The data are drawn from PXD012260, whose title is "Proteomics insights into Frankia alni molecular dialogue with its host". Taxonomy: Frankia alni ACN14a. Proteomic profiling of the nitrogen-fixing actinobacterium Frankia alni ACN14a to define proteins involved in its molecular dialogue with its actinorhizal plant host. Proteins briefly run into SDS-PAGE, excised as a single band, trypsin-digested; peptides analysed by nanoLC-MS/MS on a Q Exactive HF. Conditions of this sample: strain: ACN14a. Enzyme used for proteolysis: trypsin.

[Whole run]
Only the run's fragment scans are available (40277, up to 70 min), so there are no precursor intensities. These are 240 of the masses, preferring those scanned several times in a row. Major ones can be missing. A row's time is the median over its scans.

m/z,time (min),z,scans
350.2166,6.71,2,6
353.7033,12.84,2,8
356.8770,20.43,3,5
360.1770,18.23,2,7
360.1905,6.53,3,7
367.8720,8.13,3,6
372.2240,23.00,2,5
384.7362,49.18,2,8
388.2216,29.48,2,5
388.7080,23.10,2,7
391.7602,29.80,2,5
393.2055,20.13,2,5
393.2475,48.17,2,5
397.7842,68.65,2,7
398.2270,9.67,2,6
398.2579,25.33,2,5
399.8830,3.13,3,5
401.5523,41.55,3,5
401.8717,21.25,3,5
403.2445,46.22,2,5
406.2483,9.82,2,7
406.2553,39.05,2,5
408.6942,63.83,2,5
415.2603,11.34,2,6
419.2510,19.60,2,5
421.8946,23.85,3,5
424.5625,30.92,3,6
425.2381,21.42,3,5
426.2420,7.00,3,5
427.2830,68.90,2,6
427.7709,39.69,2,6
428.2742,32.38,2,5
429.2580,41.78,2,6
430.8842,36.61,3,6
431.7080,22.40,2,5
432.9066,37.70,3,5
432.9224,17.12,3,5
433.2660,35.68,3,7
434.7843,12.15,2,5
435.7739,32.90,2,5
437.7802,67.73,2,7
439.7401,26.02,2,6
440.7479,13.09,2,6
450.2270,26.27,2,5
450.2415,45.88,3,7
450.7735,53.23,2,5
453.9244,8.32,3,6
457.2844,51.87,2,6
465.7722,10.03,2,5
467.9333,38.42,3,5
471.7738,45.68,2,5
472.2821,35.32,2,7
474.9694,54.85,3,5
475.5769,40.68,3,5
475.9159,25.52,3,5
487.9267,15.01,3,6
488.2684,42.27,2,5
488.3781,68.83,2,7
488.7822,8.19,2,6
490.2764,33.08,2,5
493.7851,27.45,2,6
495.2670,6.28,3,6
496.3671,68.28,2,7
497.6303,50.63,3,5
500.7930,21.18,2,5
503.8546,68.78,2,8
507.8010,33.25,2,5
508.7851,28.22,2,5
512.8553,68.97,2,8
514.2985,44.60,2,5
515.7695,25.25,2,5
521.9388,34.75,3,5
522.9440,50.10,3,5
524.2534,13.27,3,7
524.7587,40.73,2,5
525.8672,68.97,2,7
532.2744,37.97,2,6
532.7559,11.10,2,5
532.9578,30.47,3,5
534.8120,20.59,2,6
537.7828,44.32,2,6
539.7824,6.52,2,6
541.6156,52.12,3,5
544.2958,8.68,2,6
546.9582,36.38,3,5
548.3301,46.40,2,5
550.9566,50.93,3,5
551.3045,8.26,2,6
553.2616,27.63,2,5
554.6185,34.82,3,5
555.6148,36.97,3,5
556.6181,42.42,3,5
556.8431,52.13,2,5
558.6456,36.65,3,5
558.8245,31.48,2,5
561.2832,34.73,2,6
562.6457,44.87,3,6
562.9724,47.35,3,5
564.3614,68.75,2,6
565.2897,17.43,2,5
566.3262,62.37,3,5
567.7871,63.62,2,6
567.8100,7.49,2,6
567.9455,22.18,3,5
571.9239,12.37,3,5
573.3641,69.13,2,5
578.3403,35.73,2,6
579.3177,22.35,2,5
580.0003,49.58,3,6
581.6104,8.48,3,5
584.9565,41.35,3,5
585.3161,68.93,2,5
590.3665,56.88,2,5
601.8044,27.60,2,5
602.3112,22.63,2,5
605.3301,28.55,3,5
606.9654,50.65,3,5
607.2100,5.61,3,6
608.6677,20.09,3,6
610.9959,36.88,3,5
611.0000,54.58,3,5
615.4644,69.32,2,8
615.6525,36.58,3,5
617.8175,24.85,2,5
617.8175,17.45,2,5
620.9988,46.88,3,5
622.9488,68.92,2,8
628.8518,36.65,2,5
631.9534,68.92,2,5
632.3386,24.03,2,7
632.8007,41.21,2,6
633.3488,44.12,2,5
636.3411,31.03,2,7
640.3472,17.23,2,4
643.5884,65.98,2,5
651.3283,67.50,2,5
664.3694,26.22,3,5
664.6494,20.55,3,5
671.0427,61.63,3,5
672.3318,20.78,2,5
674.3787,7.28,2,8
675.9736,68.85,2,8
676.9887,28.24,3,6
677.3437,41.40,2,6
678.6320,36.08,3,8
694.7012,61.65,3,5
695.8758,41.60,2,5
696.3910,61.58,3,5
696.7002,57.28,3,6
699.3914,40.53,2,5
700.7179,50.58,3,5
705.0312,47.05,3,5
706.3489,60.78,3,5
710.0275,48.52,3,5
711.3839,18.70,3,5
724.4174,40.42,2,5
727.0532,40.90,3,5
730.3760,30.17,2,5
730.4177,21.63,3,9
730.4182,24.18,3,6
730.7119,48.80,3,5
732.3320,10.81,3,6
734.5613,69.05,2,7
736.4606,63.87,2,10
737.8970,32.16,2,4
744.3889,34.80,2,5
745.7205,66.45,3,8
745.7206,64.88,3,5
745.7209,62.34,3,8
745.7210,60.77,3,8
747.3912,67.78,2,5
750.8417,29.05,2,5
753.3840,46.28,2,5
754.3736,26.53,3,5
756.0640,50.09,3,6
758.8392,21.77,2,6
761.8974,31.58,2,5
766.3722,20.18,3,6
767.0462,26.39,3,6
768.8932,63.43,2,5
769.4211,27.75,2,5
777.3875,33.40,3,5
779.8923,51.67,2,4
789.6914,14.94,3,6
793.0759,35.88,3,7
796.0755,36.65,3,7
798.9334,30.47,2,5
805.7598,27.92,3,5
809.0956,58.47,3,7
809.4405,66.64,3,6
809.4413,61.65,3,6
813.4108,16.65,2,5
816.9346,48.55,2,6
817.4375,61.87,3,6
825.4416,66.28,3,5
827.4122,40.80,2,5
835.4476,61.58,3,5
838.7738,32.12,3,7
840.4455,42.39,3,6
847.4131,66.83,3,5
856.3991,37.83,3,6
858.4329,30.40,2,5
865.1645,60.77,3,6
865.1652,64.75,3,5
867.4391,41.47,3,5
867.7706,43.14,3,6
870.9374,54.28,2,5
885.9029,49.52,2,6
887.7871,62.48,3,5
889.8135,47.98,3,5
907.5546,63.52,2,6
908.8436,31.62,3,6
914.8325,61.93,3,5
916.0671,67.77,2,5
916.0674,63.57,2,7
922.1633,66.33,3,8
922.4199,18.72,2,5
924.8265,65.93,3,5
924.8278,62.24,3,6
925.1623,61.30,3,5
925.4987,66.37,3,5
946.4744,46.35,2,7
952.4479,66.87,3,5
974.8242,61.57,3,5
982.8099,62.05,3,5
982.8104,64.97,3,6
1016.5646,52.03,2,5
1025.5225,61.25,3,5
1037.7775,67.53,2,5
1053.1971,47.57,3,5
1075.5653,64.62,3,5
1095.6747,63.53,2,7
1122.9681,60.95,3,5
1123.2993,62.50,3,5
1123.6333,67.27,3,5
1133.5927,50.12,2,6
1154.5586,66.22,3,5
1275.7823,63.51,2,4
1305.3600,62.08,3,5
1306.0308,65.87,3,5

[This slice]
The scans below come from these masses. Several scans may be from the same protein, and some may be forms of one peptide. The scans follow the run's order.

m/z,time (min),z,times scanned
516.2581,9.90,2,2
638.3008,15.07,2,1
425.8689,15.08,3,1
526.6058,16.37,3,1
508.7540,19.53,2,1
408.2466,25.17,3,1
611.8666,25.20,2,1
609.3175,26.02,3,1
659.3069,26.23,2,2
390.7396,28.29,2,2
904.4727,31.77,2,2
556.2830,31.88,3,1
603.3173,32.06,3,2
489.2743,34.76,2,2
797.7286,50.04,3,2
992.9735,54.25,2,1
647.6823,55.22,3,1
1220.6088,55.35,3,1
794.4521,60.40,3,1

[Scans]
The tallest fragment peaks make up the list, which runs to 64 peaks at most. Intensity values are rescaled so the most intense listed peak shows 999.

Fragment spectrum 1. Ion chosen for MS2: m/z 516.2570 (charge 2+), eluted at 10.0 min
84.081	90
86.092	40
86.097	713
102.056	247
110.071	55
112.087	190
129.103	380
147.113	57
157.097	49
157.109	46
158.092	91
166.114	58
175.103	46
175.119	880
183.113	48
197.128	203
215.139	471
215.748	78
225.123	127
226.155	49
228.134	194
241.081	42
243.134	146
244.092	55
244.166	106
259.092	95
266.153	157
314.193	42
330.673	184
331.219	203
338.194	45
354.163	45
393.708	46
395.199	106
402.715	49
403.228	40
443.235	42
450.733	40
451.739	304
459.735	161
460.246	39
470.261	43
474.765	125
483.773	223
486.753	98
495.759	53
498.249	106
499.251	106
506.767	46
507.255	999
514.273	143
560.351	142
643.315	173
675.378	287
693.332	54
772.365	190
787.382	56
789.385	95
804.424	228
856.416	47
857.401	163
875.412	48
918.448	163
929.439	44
Proposed sequence: ELEEAERR (very strong)
From: NADH-quinone oxidoreductase subunit H (nuoH, Q0RRW1)
Peaks accounted for:
ion	m/z
immonium L/I	86.10
a1	102.06
immonium R-NH3	112.09
y1-H2O	157.11
y1-NH3	158.09
y1	175.12
a2	215.14
b2-H2O	225.12
EE-H2O internal	241.08
b2	243.13
EE internal	259.09
y4^2+	266.15
y2-NH3	314.19
y5^2+	330.67
y2	331.22
b3-H2O	354.16
y6^2+	395.20
y3-NH3	443.24
y7^2+	451.74
p-H2O^2+	507.26
y4-NH3	514.27
y5-NH3	643.32
y6-NH3	772.37
y6	789.39
b7	857.40

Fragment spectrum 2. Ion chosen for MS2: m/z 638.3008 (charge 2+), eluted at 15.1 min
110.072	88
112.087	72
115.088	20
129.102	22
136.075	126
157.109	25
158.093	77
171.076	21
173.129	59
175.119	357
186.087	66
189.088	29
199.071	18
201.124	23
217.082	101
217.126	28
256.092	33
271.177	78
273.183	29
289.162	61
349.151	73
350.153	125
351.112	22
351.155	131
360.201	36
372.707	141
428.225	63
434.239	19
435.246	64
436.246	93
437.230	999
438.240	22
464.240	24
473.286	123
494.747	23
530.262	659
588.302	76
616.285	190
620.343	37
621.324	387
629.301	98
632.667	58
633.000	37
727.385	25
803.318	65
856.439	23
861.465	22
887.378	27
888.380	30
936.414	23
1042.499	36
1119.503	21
Proposed sequence: TDADERDLAGGR (very strong)
From: Methyltransferase (FRAAL2957, Q0RLK3)
Peaks accounted for:
ion	m/z
immonium R-NH3	112.09
y1-H2O	157.11
y1-NH3	158.09
y1	175.12
AGG internal	186.09
a2	189.09
b2-H2O	199.07
b2	217.08
y3	289.16
y4	360.20
y7^2+	372.71
y8-H2O^2+	428.23
y8^2+	437.23
y5	473.29
y9^2+	494.75
y10^2+	530.26
p-H2O^2+	629.30
y7-NH3	727.39
b7	803.32
y10-NH3	1042.50

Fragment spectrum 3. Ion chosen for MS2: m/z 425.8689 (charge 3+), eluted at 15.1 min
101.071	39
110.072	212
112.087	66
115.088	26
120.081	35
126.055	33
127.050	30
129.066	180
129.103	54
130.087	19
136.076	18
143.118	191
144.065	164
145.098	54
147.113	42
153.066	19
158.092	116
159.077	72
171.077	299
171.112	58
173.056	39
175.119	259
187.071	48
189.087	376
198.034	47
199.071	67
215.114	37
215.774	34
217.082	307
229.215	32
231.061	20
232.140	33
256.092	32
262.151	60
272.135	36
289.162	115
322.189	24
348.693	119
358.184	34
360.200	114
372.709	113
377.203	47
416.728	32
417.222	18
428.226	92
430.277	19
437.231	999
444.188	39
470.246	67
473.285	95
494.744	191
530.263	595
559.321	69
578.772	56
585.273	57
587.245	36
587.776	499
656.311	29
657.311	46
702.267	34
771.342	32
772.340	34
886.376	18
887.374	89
The same neutral mass as scan 2, at another charge and at about the same time. Recurring here: that scan's y1, y3, y4, y5, y7^2+, y8^2+, y9^2+ and y10^2+.
Proposed sequence: TDADERDLAGGR (very strong)
From: Methyltransferase (FRAAL2957, Q0RLK3)
Peaks accounted for:
ion	m/z
AG-CO internal	101.07
immonium R-NH3	112.09
AG internal	129.07
y1-NH3	158.09
DA-CO internal	159.08
y1	175.12
DA internal	187.07
a2	189.09
b2-H2O	199.07
y2-NH3	215.11
b2	217.08
y2	232.14
y3-NH3	272.14
y3	289.16
y4	360.20
y7^2+	372.71
y8-H2O^2+	428.23
y8^2+	437.23
y5	473.29
y9^2+	494.74
y10^2+	530.26
y11-H2O^2+	578.77
y11^2+	587.78

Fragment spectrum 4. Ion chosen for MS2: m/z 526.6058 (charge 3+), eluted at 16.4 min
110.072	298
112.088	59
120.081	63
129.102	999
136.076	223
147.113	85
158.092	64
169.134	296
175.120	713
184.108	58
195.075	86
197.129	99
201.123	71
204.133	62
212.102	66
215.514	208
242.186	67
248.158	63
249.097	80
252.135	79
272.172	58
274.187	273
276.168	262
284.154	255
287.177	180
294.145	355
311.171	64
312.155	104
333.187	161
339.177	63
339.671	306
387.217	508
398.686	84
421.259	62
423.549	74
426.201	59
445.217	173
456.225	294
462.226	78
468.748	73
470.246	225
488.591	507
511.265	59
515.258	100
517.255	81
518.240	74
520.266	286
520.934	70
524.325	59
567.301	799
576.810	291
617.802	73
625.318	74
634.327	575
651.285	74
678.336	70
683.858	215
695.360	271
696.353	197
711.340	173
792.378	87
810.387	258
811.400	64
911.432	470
Proposed sequence: NPVDLKTDQPHSAR (very strong)
From: Methyltransferase (FRAAL2957, Q0RLK3)
Peaks accounted for:
ion	m/z
immonium H	110.07
immonium R-NH3	112.09
y1-NH3	158.09
PV-CO internal	169.13
y1	175.12
a2	184.11
b2-NH3	195.08
PV internal	197.13
b2	212.10
LK internal	242.19
y5^2+	284.15
b3-NH3	294.15
b3	311.17
PVD internal	312.16
y3	333.19
y6-H2O^2+	339.18
y6-NH3^2+	339.67
b4	426.20
y8^2+	456.23
y4	470.25
y13^3+	488.59
y9-H2O^2+	511.27
y9^2+	520.27
p-NH3^3+	520.93
y5	567.30
y10^2+	576.81
y11-H2O^2+	625.32
y11^2+	634.33
y6-NH3	678.34
y12^2+	683.86
y6	695.36
y7-H2O	792.38
y7	810.39
y8	911.43

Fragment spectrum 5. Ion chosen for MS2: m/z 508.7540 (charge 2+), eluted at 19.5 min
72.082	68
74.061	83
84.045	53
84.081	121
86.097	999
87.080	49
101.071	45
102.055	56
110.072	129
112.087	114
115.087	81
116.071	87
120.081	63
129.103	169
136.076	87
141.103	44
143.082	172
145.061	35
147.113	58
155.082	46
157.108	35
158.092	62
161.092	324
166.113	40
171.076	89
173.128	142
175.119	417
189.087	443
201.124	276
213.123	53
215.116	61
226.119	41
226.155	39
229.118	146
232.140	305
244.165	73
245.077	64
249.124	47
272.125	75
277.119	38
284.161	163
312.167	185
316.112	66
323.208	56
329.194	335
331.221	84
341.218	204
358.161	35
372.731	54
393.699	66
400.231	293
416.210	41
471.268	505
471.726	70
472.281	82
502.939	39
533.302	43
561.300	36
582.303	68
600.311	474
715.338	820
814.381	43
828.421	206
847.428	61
Proposed sequence: TSIDEAAPGR (very strong)
From: Adenine phosphoribosyltransferase (apt, Q0RNU1)
Peaks accounted for:
ion	m/z
a1	74.06
immonium E-H2O	84.05
immonium L/I	86.10
immonium E	102.06
immonium R-NH3	112.09
AA-CO internal	115.09
AA internal	143.08
PG internal	155.08
y1-H2O	157.11
y1-NH3	158.09
a2	161.09
b2-H2O	171.08
SI-CO internal	173.13
y1	175.12
b2	189.09
SI internal	201.12
y2-NH3	215.12
APG internal	226.12
ID internal	229.12
y2	232.14
DE internal	245.08
EAA internal	272.13
b3-H2O	284.16
y3-NH3	312.17
DEA internal	316.11
y3	329.19
IDE internal	358.16
y4	400.23
y5	471.27
y6-H2O	582.30
y6	600.31
y7	715.34
y8	828.42

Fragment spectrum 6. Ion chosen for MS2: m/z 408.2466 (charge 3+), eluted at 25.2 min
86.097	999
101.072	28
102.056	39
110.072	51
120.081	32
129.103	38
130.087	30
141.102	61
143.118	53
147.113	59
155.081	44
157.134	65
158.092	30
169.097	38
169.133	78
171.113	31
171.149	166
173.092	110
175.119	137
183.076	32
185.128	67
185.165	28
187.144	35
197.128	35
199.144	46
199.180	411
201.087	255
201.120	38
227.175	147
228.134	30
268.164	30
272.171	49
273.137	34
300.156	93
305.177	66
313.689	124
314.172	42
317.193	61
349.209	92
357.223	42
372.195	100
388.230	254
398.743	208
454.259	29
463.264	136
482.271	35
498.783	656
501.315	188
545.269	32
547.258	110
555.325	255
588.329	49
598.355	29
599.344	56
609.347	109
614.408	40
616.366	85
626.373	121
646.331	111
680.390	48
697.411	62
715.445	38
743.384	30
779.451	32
Proposed sequence: ILAEVAPTRPR (very strong)
From: Molybdopterin molybdenumtransferase (moaA, Q0RC11)
Peaks accounted for:
ion	m/z
immonium L/I	86.10
immonium E	102.06
AP-CO internal	141.10
VA-CO internal	143.12
LA-CO internal	157.13
y1-NH3	158.09
AP internal	169.10
VA internal	171.11
AE-CO internal	173.09
y1	175.12
AE-H2O internal	183.08
LA internal	185.13
a2	199.18
AE internal	201.09
b2	227.18
VAP internal	268.16
y2	272.17
AEV internal	300.16
y5-NH3^2+	305.18
y5^2+	313.69
LAE internal	314.17
y6^2+	349.21
y7^2+	398.74
y8-H2O^2+	454.26
y8^2+	463.26
y9^2+	498.78
y10^2+	555.33
y5-NH3	609.35
y5	626.37
y6-NH3	680.39
y6	697.41
y7-NH3	779.45

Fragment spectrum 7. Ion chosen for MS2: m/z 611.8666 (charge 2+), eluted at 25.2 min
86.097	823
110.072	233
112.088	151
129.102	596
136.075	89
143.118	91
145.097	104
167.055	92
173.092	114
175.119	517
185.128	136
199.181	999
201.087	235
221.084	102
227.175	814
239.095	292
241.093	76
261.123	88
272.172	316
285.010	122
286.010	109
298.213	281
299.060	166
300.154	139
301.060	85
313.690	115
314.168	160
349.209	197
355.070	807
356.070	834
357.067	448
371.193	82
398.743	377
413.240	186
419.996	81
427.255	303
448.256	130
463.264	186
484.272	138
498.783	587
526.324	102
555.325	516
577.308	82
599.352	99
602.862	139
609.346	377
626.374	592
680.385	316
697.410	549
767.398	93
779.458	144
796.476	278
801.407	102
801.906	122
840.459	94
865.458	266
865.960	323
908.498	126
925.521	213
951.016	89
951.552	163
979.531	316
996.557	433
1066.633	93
The same neutral mass as scan 6, at another charge and at about the same time. The peaks in common include scan 6's y5, y5^2+, y6, y6^2+, y7^2+, y8^2+, y9^2+ and y10^2+.
Proposed sequence: ILAEVAPTRPR (very strong)
From: Molybdopterin molybdenumtransferase (moaA, Q0RC11)
Peaks accounted for:
ion	m/z
immonium L/I	86.10
immonium R-NH3	112.09
AE-CO internal	173.09
y1	175.12
LA internal	185.13
a2	199.18
AE internal	201.09
b2	227.18
y2	272.17
b3	298.21
AEV internal	300.15
y5^2+	313.69
y6^2+	349.21
AEVA internal	371.19
y7^2+	398.74
LAEV internal	413.24
b4	427.26
y8^2+	463.26
y9^2+	498.78
b5	526.32
y10^2+	555.33
p-H2O^2+	602.86
y5-NH3	609.35
y5	626.37
y6-NH3	680.39
y6	697.41
y7-NH3	779.46
y7	796.48
y8-NH3	908.50
y8	925.52
y9-NH3	979.53
y9	996.56

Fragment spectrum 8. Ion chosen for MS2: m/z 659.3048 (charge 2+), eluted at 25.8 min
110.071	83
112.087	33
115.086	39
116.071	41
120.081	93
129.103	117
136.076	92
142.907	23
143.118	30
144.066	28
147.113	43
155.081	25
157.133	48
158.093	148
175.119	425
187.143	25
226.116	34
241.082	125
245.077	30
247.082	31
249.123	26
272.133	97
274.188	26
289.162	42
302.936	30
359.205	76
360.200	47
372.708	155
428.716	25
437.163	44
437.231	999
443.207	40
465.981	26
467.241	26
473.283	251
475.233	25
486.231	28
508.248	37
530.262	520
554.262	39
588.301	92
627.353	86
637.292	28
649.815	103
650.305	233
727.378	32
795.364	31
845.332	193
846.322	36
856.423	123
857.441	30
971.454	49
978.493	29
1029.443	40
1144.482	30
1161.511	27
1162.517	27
Relative to scan 2, this peptide measures about 42.01 Da heavier. The peaks in common include scan 2's y1, y3, y4, y5, y7^2+, y8^2+ and y10^2+. Moved by the same mass: scan 2's b7 to 845.33.
Proposed sequence: [Acetyl]-TDADERDLAGGR (very strong)
From: Methyltransferase (FRAAL2957, Q0RLK3)
Peaks accounted for:
ion	m/z
immonium R-NH3	112.09
a1	116.07
b1	144.07
y1-NH3	158.09
y1	175.12
b2-H2O	241.08
DE internal	245.08
y3-NH3	272.13
y3	289.16
y4	360.20
y7^2+	372.71
y8-NH3^2+	428.72
y8^2+	437.23
y5	473.28
y9-NH3^2+	486.23
y10^2+	530.26
y6	588.30
p-H2O^2+	650.31
y7-NH3	727.38
b7	845.33
y8-NH3	856.42
y9-NH3	971.45
b9	1029.44

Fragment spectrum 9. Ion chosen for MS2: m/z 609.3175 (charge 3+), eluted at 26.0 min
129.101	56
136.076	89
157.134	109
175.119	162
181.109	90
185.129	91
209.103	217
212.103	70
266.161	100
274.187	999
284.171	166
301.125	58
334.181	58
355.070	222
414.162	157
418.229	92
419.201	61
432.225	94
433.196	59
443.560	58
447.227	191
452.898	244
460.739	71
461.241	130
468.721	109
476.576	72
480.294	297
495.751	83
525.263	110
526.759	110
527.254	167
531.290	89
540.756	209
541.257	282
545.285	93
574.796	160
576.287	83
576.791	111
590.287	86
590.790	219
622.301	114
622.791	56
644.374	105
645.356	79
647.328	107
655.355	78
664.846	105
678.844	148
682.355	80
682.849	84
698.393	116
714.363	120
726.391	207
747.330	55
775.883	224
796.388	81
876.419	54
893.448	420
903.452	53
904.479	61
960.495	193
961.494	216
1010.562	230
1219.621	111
Proposed sequence: RAGLEQAHGC[Carbamidomethyl]VLAADVR isolated at M+3 (very strong)
From: Molybdopterin molybdenumtransferase (moaA, Q0RC11)
Peaks accounted for:
ion	m/z
y1	175.12
y2	274.19
b8^2+	432.23
b9^2+	460.74
b9^2+ iso1	461.24
y5	531.29
b10^2+	540.76
b10^2+ iso1	541.26
y11-NH3^2+	576.29
y11-NH3^2+ iso1	576.79
b11^2+	590.29
b11^2+ iso1	590.79
y6	644.37
b6	655.36
b13^2+	682.36
a7	698.39
b7	726.39
b9-NH3	903.45
y9	960.50
y9 iso1	961.49

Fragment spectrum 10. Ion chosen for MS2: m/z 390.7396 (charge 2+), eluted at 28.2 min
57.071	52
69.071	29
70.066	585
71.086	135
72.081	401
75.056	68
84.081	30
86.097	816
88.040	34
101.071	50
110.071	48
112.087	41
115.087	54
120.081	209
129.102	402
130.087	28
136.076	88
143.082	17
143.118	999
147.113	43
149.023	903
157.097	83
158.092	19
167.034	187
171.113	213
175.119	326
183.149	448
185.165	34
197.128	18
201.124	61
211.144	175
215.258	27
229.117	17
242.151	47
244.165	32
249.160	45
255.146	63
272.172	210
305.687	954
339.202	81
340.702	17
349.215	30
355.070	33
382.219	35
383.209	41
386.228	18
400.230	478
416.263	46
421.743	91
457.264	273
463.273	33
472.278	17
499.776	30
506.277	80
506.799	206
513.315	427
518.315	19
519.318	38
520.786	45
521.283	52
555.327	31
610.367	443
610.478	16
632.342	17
Proposed sequence: GIPLQPR (strong)
From: Methyltransferase (FRAAL2957, Q0RLK3)
Peaks accounted for:
ion	m/z
immonium P	70.07
immonium L/I	86.10
immonium Q	101.07
immonium R-NH3	112.09
a2	143.12
y1-NH3	158.09
b2	171.11
y1	175.12
IP-CO internal	183.15
IP internal	211.14
LQ internal	242.15
y2-NH3	255.15
y2	272.17
y5^2+	305.69
PLQ internal	339.20
y3-H2O	382.22
y3	400.23
y4	513.32
y5	610.37

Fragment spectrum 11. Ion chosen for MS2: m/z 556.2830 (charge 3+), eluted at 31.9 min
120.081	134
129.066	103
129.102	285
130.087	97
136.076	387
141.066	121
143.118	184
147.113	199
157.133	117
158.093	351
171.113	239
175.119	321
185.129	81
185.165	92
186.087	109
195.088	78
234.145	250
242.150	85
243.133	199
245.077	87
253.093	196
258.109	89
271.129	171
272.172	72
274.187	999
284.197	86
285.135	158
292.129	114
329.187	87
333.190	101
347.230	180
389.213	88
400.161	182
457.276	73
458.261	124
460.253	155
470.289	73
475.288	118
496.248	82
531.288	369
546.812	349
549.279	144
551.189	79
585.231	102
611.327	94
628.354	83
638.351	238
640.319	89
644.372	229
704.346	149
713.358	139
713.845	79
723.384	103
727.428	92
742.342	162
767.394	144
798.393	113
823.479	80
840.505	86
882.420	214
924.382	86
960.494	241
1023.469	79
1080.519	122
Proposed sequence: AGLEQAHGC[Carbamidomethyl]VLAADVR (very strong)
From: Molybdopterin molybdenumtransferase (moaA, Q0RC11)
Peaks accounted for:
ion	m/z
b2	129.07
y1-NH3	158.09
y1	175.12
b3	242.15
AAD internal	258.11
y2	274.19
VLA internal	284.20
y3	389.21
y4	460.25
y5	531.29
y10^2+	549.28
y12-NH3^2+	640.32
y6	644.37
y13-H2O^2+	704.35
y13^2+	713.36
y15^2+	798.39
y9	960.49
b10	1023.47
y10-NH3	1080.52
Apparently also in the isolation window: NAFHDPTDEYQLSK, charge 3, m/z 555.59; its peaks: y1 147.11, b2 186.09, y2 234.15, y3 347.23, y4 475.29, y5 638.35, y6 767.39, y7 882.42

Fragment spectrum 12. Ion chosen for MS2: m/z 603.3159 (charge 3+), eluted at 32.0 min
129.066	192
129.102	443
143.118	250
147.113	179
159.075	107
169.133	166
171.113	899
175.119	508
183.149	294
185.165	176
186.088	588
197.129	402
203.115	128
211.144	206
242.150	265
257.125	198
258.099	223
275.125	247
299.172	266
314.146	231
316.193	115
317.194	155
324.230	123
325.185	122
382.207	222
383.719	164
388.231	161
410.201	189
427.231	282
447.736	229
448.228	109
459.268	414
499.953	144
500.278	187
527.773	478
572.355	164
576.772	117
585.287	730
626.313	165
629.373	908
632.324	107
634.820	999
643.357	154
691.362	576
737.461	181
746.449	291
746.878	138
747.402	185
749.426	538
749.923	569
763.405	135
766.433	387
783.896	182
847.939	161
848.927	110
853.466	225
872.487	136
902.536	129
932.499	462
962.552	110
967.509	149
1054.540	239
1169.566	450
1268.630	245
Proposed sequence: LGAGQIVDSNSHGIAAAAR (very strong)
From: Molybdopterin molybdenumtransferase (moaA, Q0RC11)
Peaks accounted for:
ion	m/z
GA internal	129.07
a2	143.12
b2	171.11
y1	175.12
GQ internal	186.09
b3	242.15
AGQ internal	257.13
b4	299.17
GAGQ internal	314.15
y3	317.19
y8^2+	383.72
y4	388.23
b5-NH3	410.20
b5	427.23
y5	459.27
y11^2+	527.77
y6	572.36
y12-NH3^2+	576.77
y12^2+	585.29
y13-NH3^2+	626.31
y7	629.37
y13^2+	634.82
y14^2+	691.36
y15-NH3^2+	746.88
y8	766.43
y18^2+	847.94
y9	853.47
y10	967.51
y11	1054.54
y12	1169.57
y13	1268.63

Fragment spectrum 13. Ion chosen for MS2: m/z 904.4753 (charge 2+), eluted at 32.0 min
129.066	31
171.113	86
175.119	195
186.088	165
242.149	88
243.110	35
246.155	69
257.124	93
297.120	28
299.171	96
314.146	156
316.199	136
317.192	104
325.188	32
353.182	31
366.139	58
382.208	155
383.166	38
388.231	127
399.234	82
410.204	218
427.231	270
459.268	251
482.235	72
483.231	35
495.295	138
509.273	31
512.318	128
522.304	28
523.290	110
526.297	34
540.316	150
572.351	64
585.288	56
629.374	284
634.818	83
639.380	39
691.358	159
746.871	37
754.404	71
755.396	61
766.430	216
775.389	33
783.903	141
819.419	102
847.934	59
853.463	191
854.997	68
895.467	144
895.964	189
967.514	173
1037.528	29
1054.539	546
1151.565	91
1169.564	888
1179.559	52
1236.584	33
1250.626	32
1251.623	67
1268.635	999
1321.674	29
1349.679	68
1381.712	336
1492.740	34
Same neutral mass as scan 12, in a different charge state and at about the same time. Recurring here: that scan's y10, y11, y12, y12^2+, y13, y13^2+, y14^2+ and y18^2+.
Proposed sequence: LGAGQIVDSNSHGIAAAAR (very strong)
From: Molybdopterin molybdenumtransferase (moaA, Q0RC11)
Peaks accounted for:
ion	m/z
GA internal	129.07
b2	171.11
y1	175.12
GQ internal	186.09
b3	242.15
y2	246.16
AGQ internal	257.12
b4	299.17
GAGQ internal	314.15
y3	317.19
y4	388.23
a5	399.23
b5-NH3	410.20
b5	427.23
y5	459.27
a6	512.32
b6-H2O	522.30
b6-NH3	523.29
b6	540.32
y6	572.35
y12^2+	585.29
y7	629.37
y13^2+	634.82
b7	639.38
y14^2+	691.36
y15-NH3^2+	746.87
b8	754.40
y15^2+	755.40
y8	766.43
y16-NH3^2+	775.39
y16^2+	783.90
y17^2+	819.42
y18^2+	847.93
y9	853.46
p-H2O^2+	895.47
p-NH3^2+	895.96
y10	967.51
y11-NH3	1037.53
y11	1054.54
y12-H2O	1151.57
y12	1169.56
b12	1179.56
b13	1236.58
y13-H2O	1250.63
y13-NH3	1251.62
y13	1268.64
b14	1349.68
y14	1381.71
y15-NH3	1492.74

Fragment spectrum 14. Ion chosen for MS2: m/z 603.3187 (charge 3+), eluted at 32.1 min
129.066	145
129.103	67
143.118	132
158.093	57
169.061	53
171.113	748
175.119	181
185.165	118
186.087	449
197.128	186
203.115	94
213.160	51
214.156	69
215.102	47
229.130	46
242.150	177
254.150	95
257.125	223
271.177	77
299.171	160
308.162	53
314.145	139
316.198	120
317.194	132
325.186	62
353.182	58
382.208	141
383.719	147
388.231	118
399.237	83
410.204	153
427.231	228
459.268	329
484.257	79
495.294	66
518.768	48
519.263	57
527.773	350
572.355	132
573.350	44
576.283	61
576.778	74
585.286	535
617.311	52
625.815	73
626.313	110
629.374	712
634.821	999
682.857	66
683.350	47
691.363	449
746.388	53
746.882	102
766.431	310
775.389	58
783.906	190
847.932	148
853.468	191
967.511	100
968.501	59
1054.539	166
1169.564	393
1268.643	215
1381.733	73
Same neutral mass as scan 13, at another charge and at about the same time. The peaks in common include that scan's y12, y12^2+, y13, y13^2+, y14, y14^2+, y16^2+ and y18^2+.
Proposed sequence: LGAGQIVDSNSHGIAAAAR (very strong)
From: Molybdopterin molybdenumtransferase (moaA, Q0RC11)
Peaks accounted for:
ion	m/z
GA internal	129.07
a2	143.12
y1-NH3	158.09
b2	171.11
y1	175.12
IV-CO internal	185.17
GQ internal	186.09
IV internal	213.16
a3	214.16
VD internal	215.10
y2-NH3	229.13
b3	242.15
AGQ internal	257.13
a4	271.18
b4	299.17
GAGQ internal	314.15
y3	317.19
y8^2+	383.72
y4	388.23
a5	399.24
b5-NH3	410.20
b5	427.23
y5	459.27
y10^2+	484.26
y11-H2O^2+	518.77
y11-NH3^2+	519.26
y11^2+	527.77
y6	572.36
y12-H2O^2+	576.28
y12-NH3^2+	576.78
y12^2+	585.29
y13-H2O^2+	625.82
y13-NH3^2+	626.31
y7	629.37
y13^2+	634.82
y14-NH3^2+	682.86
y14^2+	691.36
b16^2+	746.39
y15-NH3^2+	746.88
y8	766.43
y16-NH3^2+	775.39
y16^2+	783.91
y18^2+	847.93
y9	853.47
y10	967.51
y11	1054.54
y12	1169.56
y13	1268.64
y14	1381.73

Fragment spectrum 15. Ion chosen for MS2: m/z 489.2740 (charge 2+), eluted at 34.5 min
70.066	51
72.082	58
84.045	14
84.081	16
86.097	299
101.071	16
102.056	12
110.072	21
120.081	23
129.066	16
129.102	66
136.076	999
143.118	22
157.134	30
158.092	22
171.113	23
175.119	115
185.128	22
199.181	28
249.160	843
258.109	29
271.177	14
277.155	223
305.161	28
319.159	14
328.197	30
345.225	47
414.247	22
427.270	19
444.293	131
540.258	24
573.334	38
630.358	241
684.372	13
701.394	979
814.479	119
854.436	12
Proposed sequence: YLAGEVGIR (very strong)
From: Methyltransferase (FRAAL2957, Q0RLK3)
Peaks accounted for:
ion	m/z
immonium V	72.08
immonium E-H2O	84.05
immonium L/I	86.10
AG-CO internal	101.07
immonium E	102.06
AG internal	129.07
immonium Y	136.08
GI-CO internal	143.12
LA-CO internal	157.13
y1-NH3	158.09
GI internal	171.11
y1	175.12
LA internal	185.13
a2	249.16
AGE internal	258.11
y2-NH3	271.18
b2	277.16
y3-NH3	328.20
y3	345.23
y4-NH3	427.27
y4	444.29
y5	573.33
y6	630.36
y7-NH3	684.37
y7	701.39
y8	814.48

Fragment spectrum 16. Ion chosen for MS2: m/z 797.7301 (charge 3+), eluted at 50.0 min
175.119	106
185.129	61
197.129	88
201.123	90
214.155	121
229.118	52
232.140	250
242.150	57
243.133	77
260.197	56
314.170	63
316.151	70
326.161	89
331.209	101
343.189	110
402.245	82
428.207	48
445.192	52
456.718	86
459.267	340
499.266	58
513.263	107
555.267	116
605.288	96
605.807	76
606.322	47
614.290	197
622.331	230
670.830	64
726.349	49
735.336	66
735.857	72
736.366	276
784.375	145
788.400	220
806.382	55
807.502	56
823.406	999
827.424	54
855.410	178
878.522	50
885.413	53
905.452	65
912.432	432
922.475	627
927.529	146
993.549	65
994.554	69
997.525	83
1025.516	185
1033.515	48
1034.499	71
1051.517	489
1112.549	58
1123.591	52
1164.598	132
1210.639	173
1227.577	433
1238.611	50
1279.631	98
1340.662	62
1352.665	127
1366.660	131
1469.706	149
Proposed sequence: WRPDGTAAGLSDLEVSNYGAVGR (very strong)
From: Methyltransferase (FRAAL2957, Q0RLK3)
Peaks accounted for:
ion	m/z
y1	175.12
LS internal	201.12
DL internal	229.12
y2	232.14
AGL internal	242.15
LE internal	243.13
LSD internal	316.15
b2-NH3	326.16
y3	331.21
b2	343.19
y4	402.25
b8^2+	428.21
SDLE internal	445.19
b9^2+	456.72
y5	459.27
b10^2+	513.26
b4	555.27
b12-H2O^2+	605.29
b12^2+	614.29
y6	622.33
b13^2+	670.83
b14-H2O^2+	726.35
b7	784.38
y8-NH3	806.38
y8	823.41
b8	855.41
y9-NH3	905.45
b9	912.43
y9	922.48
a10	997.53
b10	1025.52
y10-H2O	1033.52
y10-NH3	1034.50
y10	1051.52
b11	1112.55
y11	1164.60
b12	1227.58
y12	1279.63
b13	1340.66
y13	1366.66
b14	1469.71

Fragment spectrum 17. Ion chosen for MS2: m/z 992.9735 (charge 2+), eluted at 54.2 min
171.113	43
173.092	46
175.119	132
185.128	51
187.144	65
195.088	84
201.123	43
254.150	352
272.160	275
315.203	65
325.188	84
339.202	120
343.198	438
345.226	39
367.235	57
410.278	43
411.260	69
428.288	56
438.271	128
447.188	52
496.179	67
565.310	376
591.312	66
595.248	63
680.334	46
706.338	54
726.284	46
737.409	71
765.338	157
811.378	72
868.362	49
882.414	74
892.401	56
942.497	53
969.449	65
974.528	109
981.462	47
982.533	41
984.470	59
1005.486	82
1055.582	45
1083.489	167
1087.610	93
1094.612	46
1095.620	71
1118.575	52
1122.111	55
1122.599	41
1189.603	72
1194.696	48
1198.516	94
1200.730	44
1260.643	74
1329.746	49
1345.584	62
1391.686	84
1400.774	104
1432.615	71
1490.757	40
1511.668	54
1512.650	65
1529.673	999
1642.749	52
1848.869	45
Proposed sequence: ATVALPSFDNSAMDGYAVR (very strong)
From: Molybdopterin molybdenumtransferase (moaA, Q0RC11)
Peaks accounted for:
ion	m/z
VA internal	171.11
b2	173.09
y1	175.12
AL internal	185.13
TV internal	201.12
b3-H2O	254.15
b3	272.16
a4	315.20
b4-H2O	325.19
b4	343.20
y3	345.23
b5-H2O	438.27
PSFD internal	447.19
y5	565.31
y6	680.33
y14^2+	765.34
y7	811.38
y8	882.41
y9	969.45
p-NH3^2+	984.47
y10	1083.49
y11	1198.52
y12	1345.58
y13	1432.62
y14-H2O	1511.67
y14-NH3	1512.65
y14	1529.67
y15	1642.75

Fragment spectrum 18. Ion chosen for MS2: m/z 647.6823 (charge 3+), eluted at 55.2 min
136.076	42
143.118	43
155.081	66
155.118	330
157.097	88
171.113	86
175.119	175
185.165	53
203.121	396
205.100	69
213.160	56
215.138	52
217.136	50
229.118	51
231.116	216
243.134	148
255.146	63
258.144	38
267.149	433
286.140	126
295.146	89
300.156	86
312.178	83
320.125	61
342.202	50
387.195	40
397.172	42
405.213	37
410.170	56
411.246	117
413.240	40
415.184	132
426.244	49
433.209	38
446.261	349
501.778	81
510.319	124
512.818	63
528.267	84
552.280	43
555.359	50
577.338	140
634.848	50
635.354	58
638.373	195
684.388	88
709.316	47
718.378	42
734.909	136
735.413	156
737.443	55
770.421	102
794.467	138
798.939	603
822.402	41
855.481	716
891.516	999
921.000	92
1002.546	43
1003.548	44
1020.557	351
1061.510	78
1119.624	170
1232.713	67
Proposed sequence: FFDGLELVEPGVQVVHR (very strong)
From: Methyltransferase (FRAAL2957, Q0RLK3)
Peaks accounted for:
ion	m/z
GL-CO internal	143.12
PG internal	155.08
GV internal	157.10
GL internal	171.11
y1	175.12
LV-CO internal	185.17
LV internal	213.16
LE-CO internal	215.14
VE internal	229.12
LE internal	243.13
a2	267.15
DGL internal	286.14
b2	295.15
GLE internal	300.16
y2	312.18
FDG internal	320.13
ELV internal	342.20
b3	410.17
y3	411.25
GLEL internal	413.24
DGLE internal	415.18
FDGL internal	433.21
y8^2+	446.26
y9-H2O^2+	501.78
y4	510.32
y5	638.37
b6	709.32
y6	737.44
y7	794.47
b7	822.40
y8	891.52
y9-H2O	1002.55
y9-H2O iso1	1003.55
y9	1020.56
y10	1119.62
y11	1232.71

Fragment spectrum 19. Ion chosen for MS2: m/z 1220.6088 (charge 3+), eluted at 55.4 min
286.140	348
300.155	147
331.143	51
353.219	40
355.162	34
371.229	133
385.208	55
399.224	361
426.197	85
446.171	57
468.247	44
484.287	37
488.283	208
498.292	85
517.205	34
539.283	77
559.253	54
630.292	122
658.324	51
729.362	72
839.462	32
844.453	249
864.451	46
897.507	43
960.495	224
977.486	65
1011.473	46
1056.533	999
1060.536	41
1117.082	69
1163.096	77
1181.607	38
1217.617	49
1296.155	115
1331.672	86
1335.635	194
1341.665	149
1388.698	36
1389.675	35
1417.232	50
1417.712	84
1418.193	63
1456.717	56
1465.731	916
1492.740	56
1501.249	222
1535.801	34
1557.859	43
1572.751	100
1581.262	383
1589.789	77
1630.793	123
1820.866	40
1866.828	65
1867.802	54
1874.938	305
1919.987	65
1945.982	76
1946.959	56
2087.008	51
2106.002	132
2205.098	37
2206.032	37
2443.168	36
Proposed sequence: VDALVC[Carbamidomethyl]APGNAGTAELAEPRPLDVADPDAVADLAER isolated at M+1 (strong)
From: Phosphoribosylamine--glycine ligase (purD, Q0RBA0)
Peaks accounted for:
ion	m/z
b3	286.14
DAL internal	300.16
VC[Carbamidomethyl]A internal	331.14
a4	371.23
AELA internal	385.21
b4	399.22
y4	488.28
b5	498.29
b6	658.32
b7	729.36
y8	844.45
y18^2+	960.50
y10	1056.53
y20^2+	1060.54
y21^2+	1117.08
y22^2+	1181.61
y25^2+	1296.16
y26^2+	1331.67
y13	1341.67
y27^2+	1388.70
y29^2+	1465.73
y30-NH3^2+	1492.74
y30^2+	1501.25
y31-NH3^2+	1572.75
y31^2+	1581.26
y32^2+	1630.79
y18	1919.99

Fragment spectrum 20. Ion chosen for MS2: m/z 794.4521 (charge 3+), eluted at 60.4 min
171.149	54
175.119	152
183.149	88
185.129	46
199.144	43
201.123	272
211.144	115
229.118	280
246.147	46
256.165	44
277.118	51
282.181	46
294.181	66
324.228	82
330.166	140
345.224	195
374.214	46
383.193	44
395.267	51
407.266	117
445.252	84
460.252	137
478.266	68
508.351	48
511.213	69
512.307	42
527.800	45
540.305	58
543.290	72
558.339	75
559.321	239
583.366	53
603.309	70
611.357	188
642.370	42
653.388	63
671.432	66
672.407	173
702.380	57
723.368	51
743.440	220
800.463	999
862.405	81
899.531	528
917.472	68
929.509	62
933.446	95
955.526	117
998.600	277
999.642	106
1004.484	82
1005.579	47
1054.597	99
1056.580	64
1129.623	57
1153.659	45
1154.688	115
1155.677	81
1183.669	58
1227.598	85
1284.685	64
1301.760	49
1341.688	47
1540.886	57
Proposed sequence: DITPLLSTPAAFGVVVGALVDVAR (very strong)
From: Adenine phosphoribosyltransferase (apt, Q0RNU1)
Peaks accounted for:
ion	m/z
VV-CO internal	171.15
y1	175.12
PL-CO internal	183.15
AL internal	185.13
VV internal	199.14
a2	201.12
PL internal	211.14
b2	229.12
GVV internal	256.17
PLL internal	324.23
b3	330.17
y3	345.22
y4	460.25
a5	512.31
b5	540.31
PAAFGV internal	543.29
y5	559.32
b6	653.39
y6	672.41
y7	743.44
y8	800.46
y9	899.53
y10	998.60
y12	1154.69
b13	1284.69
y13	1301.76
y16	1540.89
Apparently also in the isolation window: YIPLALLPVWDVAAC[Carbamidomethyl]VAEVER, charge 3, m/z 795.43; its peaks: y5 603.31, y6 702.38, y7 862.41, y8 933.45, y9 1004.48

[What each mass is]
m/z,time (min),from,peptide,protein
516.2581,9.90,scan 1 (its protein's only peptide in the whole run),ELEEAERR,nuoH (rests on one peptide)
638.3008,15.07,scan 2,TDADERDLAGGR,Methyltransferase (Q0RLK3)
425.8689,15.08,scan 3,TDADERDLAGGR,Methyltransferase (Q0RLK3)
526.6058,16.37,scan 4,NPVDLKTDQPHSAR,Methyltransferase (Q0RLK3)
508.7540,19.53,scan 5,TSIDEAAPGR,apt
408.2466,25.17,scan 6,ILAEVAPTRPR,moaA
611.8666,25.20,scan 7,ILAEVAPTRPR,moaA
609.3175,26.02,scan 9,RAGLEQAHGC[Carbamidomethyl]VLAADVR isolated at M+3,moaA
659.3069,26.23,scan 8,[Acetyl]-TDADERDLAGGR,Methyltransferase (Q0RLK3)
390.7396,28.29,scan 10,GIPLQPR,Methyltransferase (Q0RLK3)
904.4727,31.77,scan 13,LGAGQIVDSNSHGIAAAAR,moaA
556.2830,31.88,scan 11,AGLEQAHGC[Carbamidomethyl]VLAADVR,moaA
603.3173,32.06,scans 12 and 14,LGAGQIVDSNSHGIAAAAR,moaA
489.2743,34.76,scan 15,YLAGEVGIR,Methyltransferase (Q0RLK3)
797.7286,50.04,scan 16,WRPDGTAAGLSDLEVSNYGAVGR,Methyltransferase (Q0RLK3)
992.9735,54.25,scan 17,ATVALPSFDNSAMDGYAVR,moaA
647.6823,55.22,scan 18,FFDGLELVEPGVQVVHR,Methyltransferase (Q0RLK3)
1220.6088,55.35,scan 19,VDALVC[Carbamidomethyl]APGNAGTAELAEPRPLDVADPDAVADLAER isolated at M+1,purD
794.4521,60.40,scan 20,DITPLLSTPAAFGVVVGALVDVAR,apt

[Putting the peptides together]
- Scans 2, 3, 4, 8, 10, 15, 16 and 18: 6 peptides of Methyltransferase (FRAAL2957, Q0RLK3). These scans cover residues 2-13, 23-36, 82-90, 230-236 and 244-283 of its 285 residues.
- Scans 5 and 20: 2 peptides of Adenine phosphoribosyltransferase (apt, Q0RNU1). These scans cover residues 2-11 and 41-64 of its 189 residues.
- Scans 6, 7, 9, 11, 12, 13, 14 and 17: 5 peptides of Molybdopterin molybdenumtransferase (moaA, Q0RC11). These scans cover residues 11-57 and 194-212 of its 448 residues.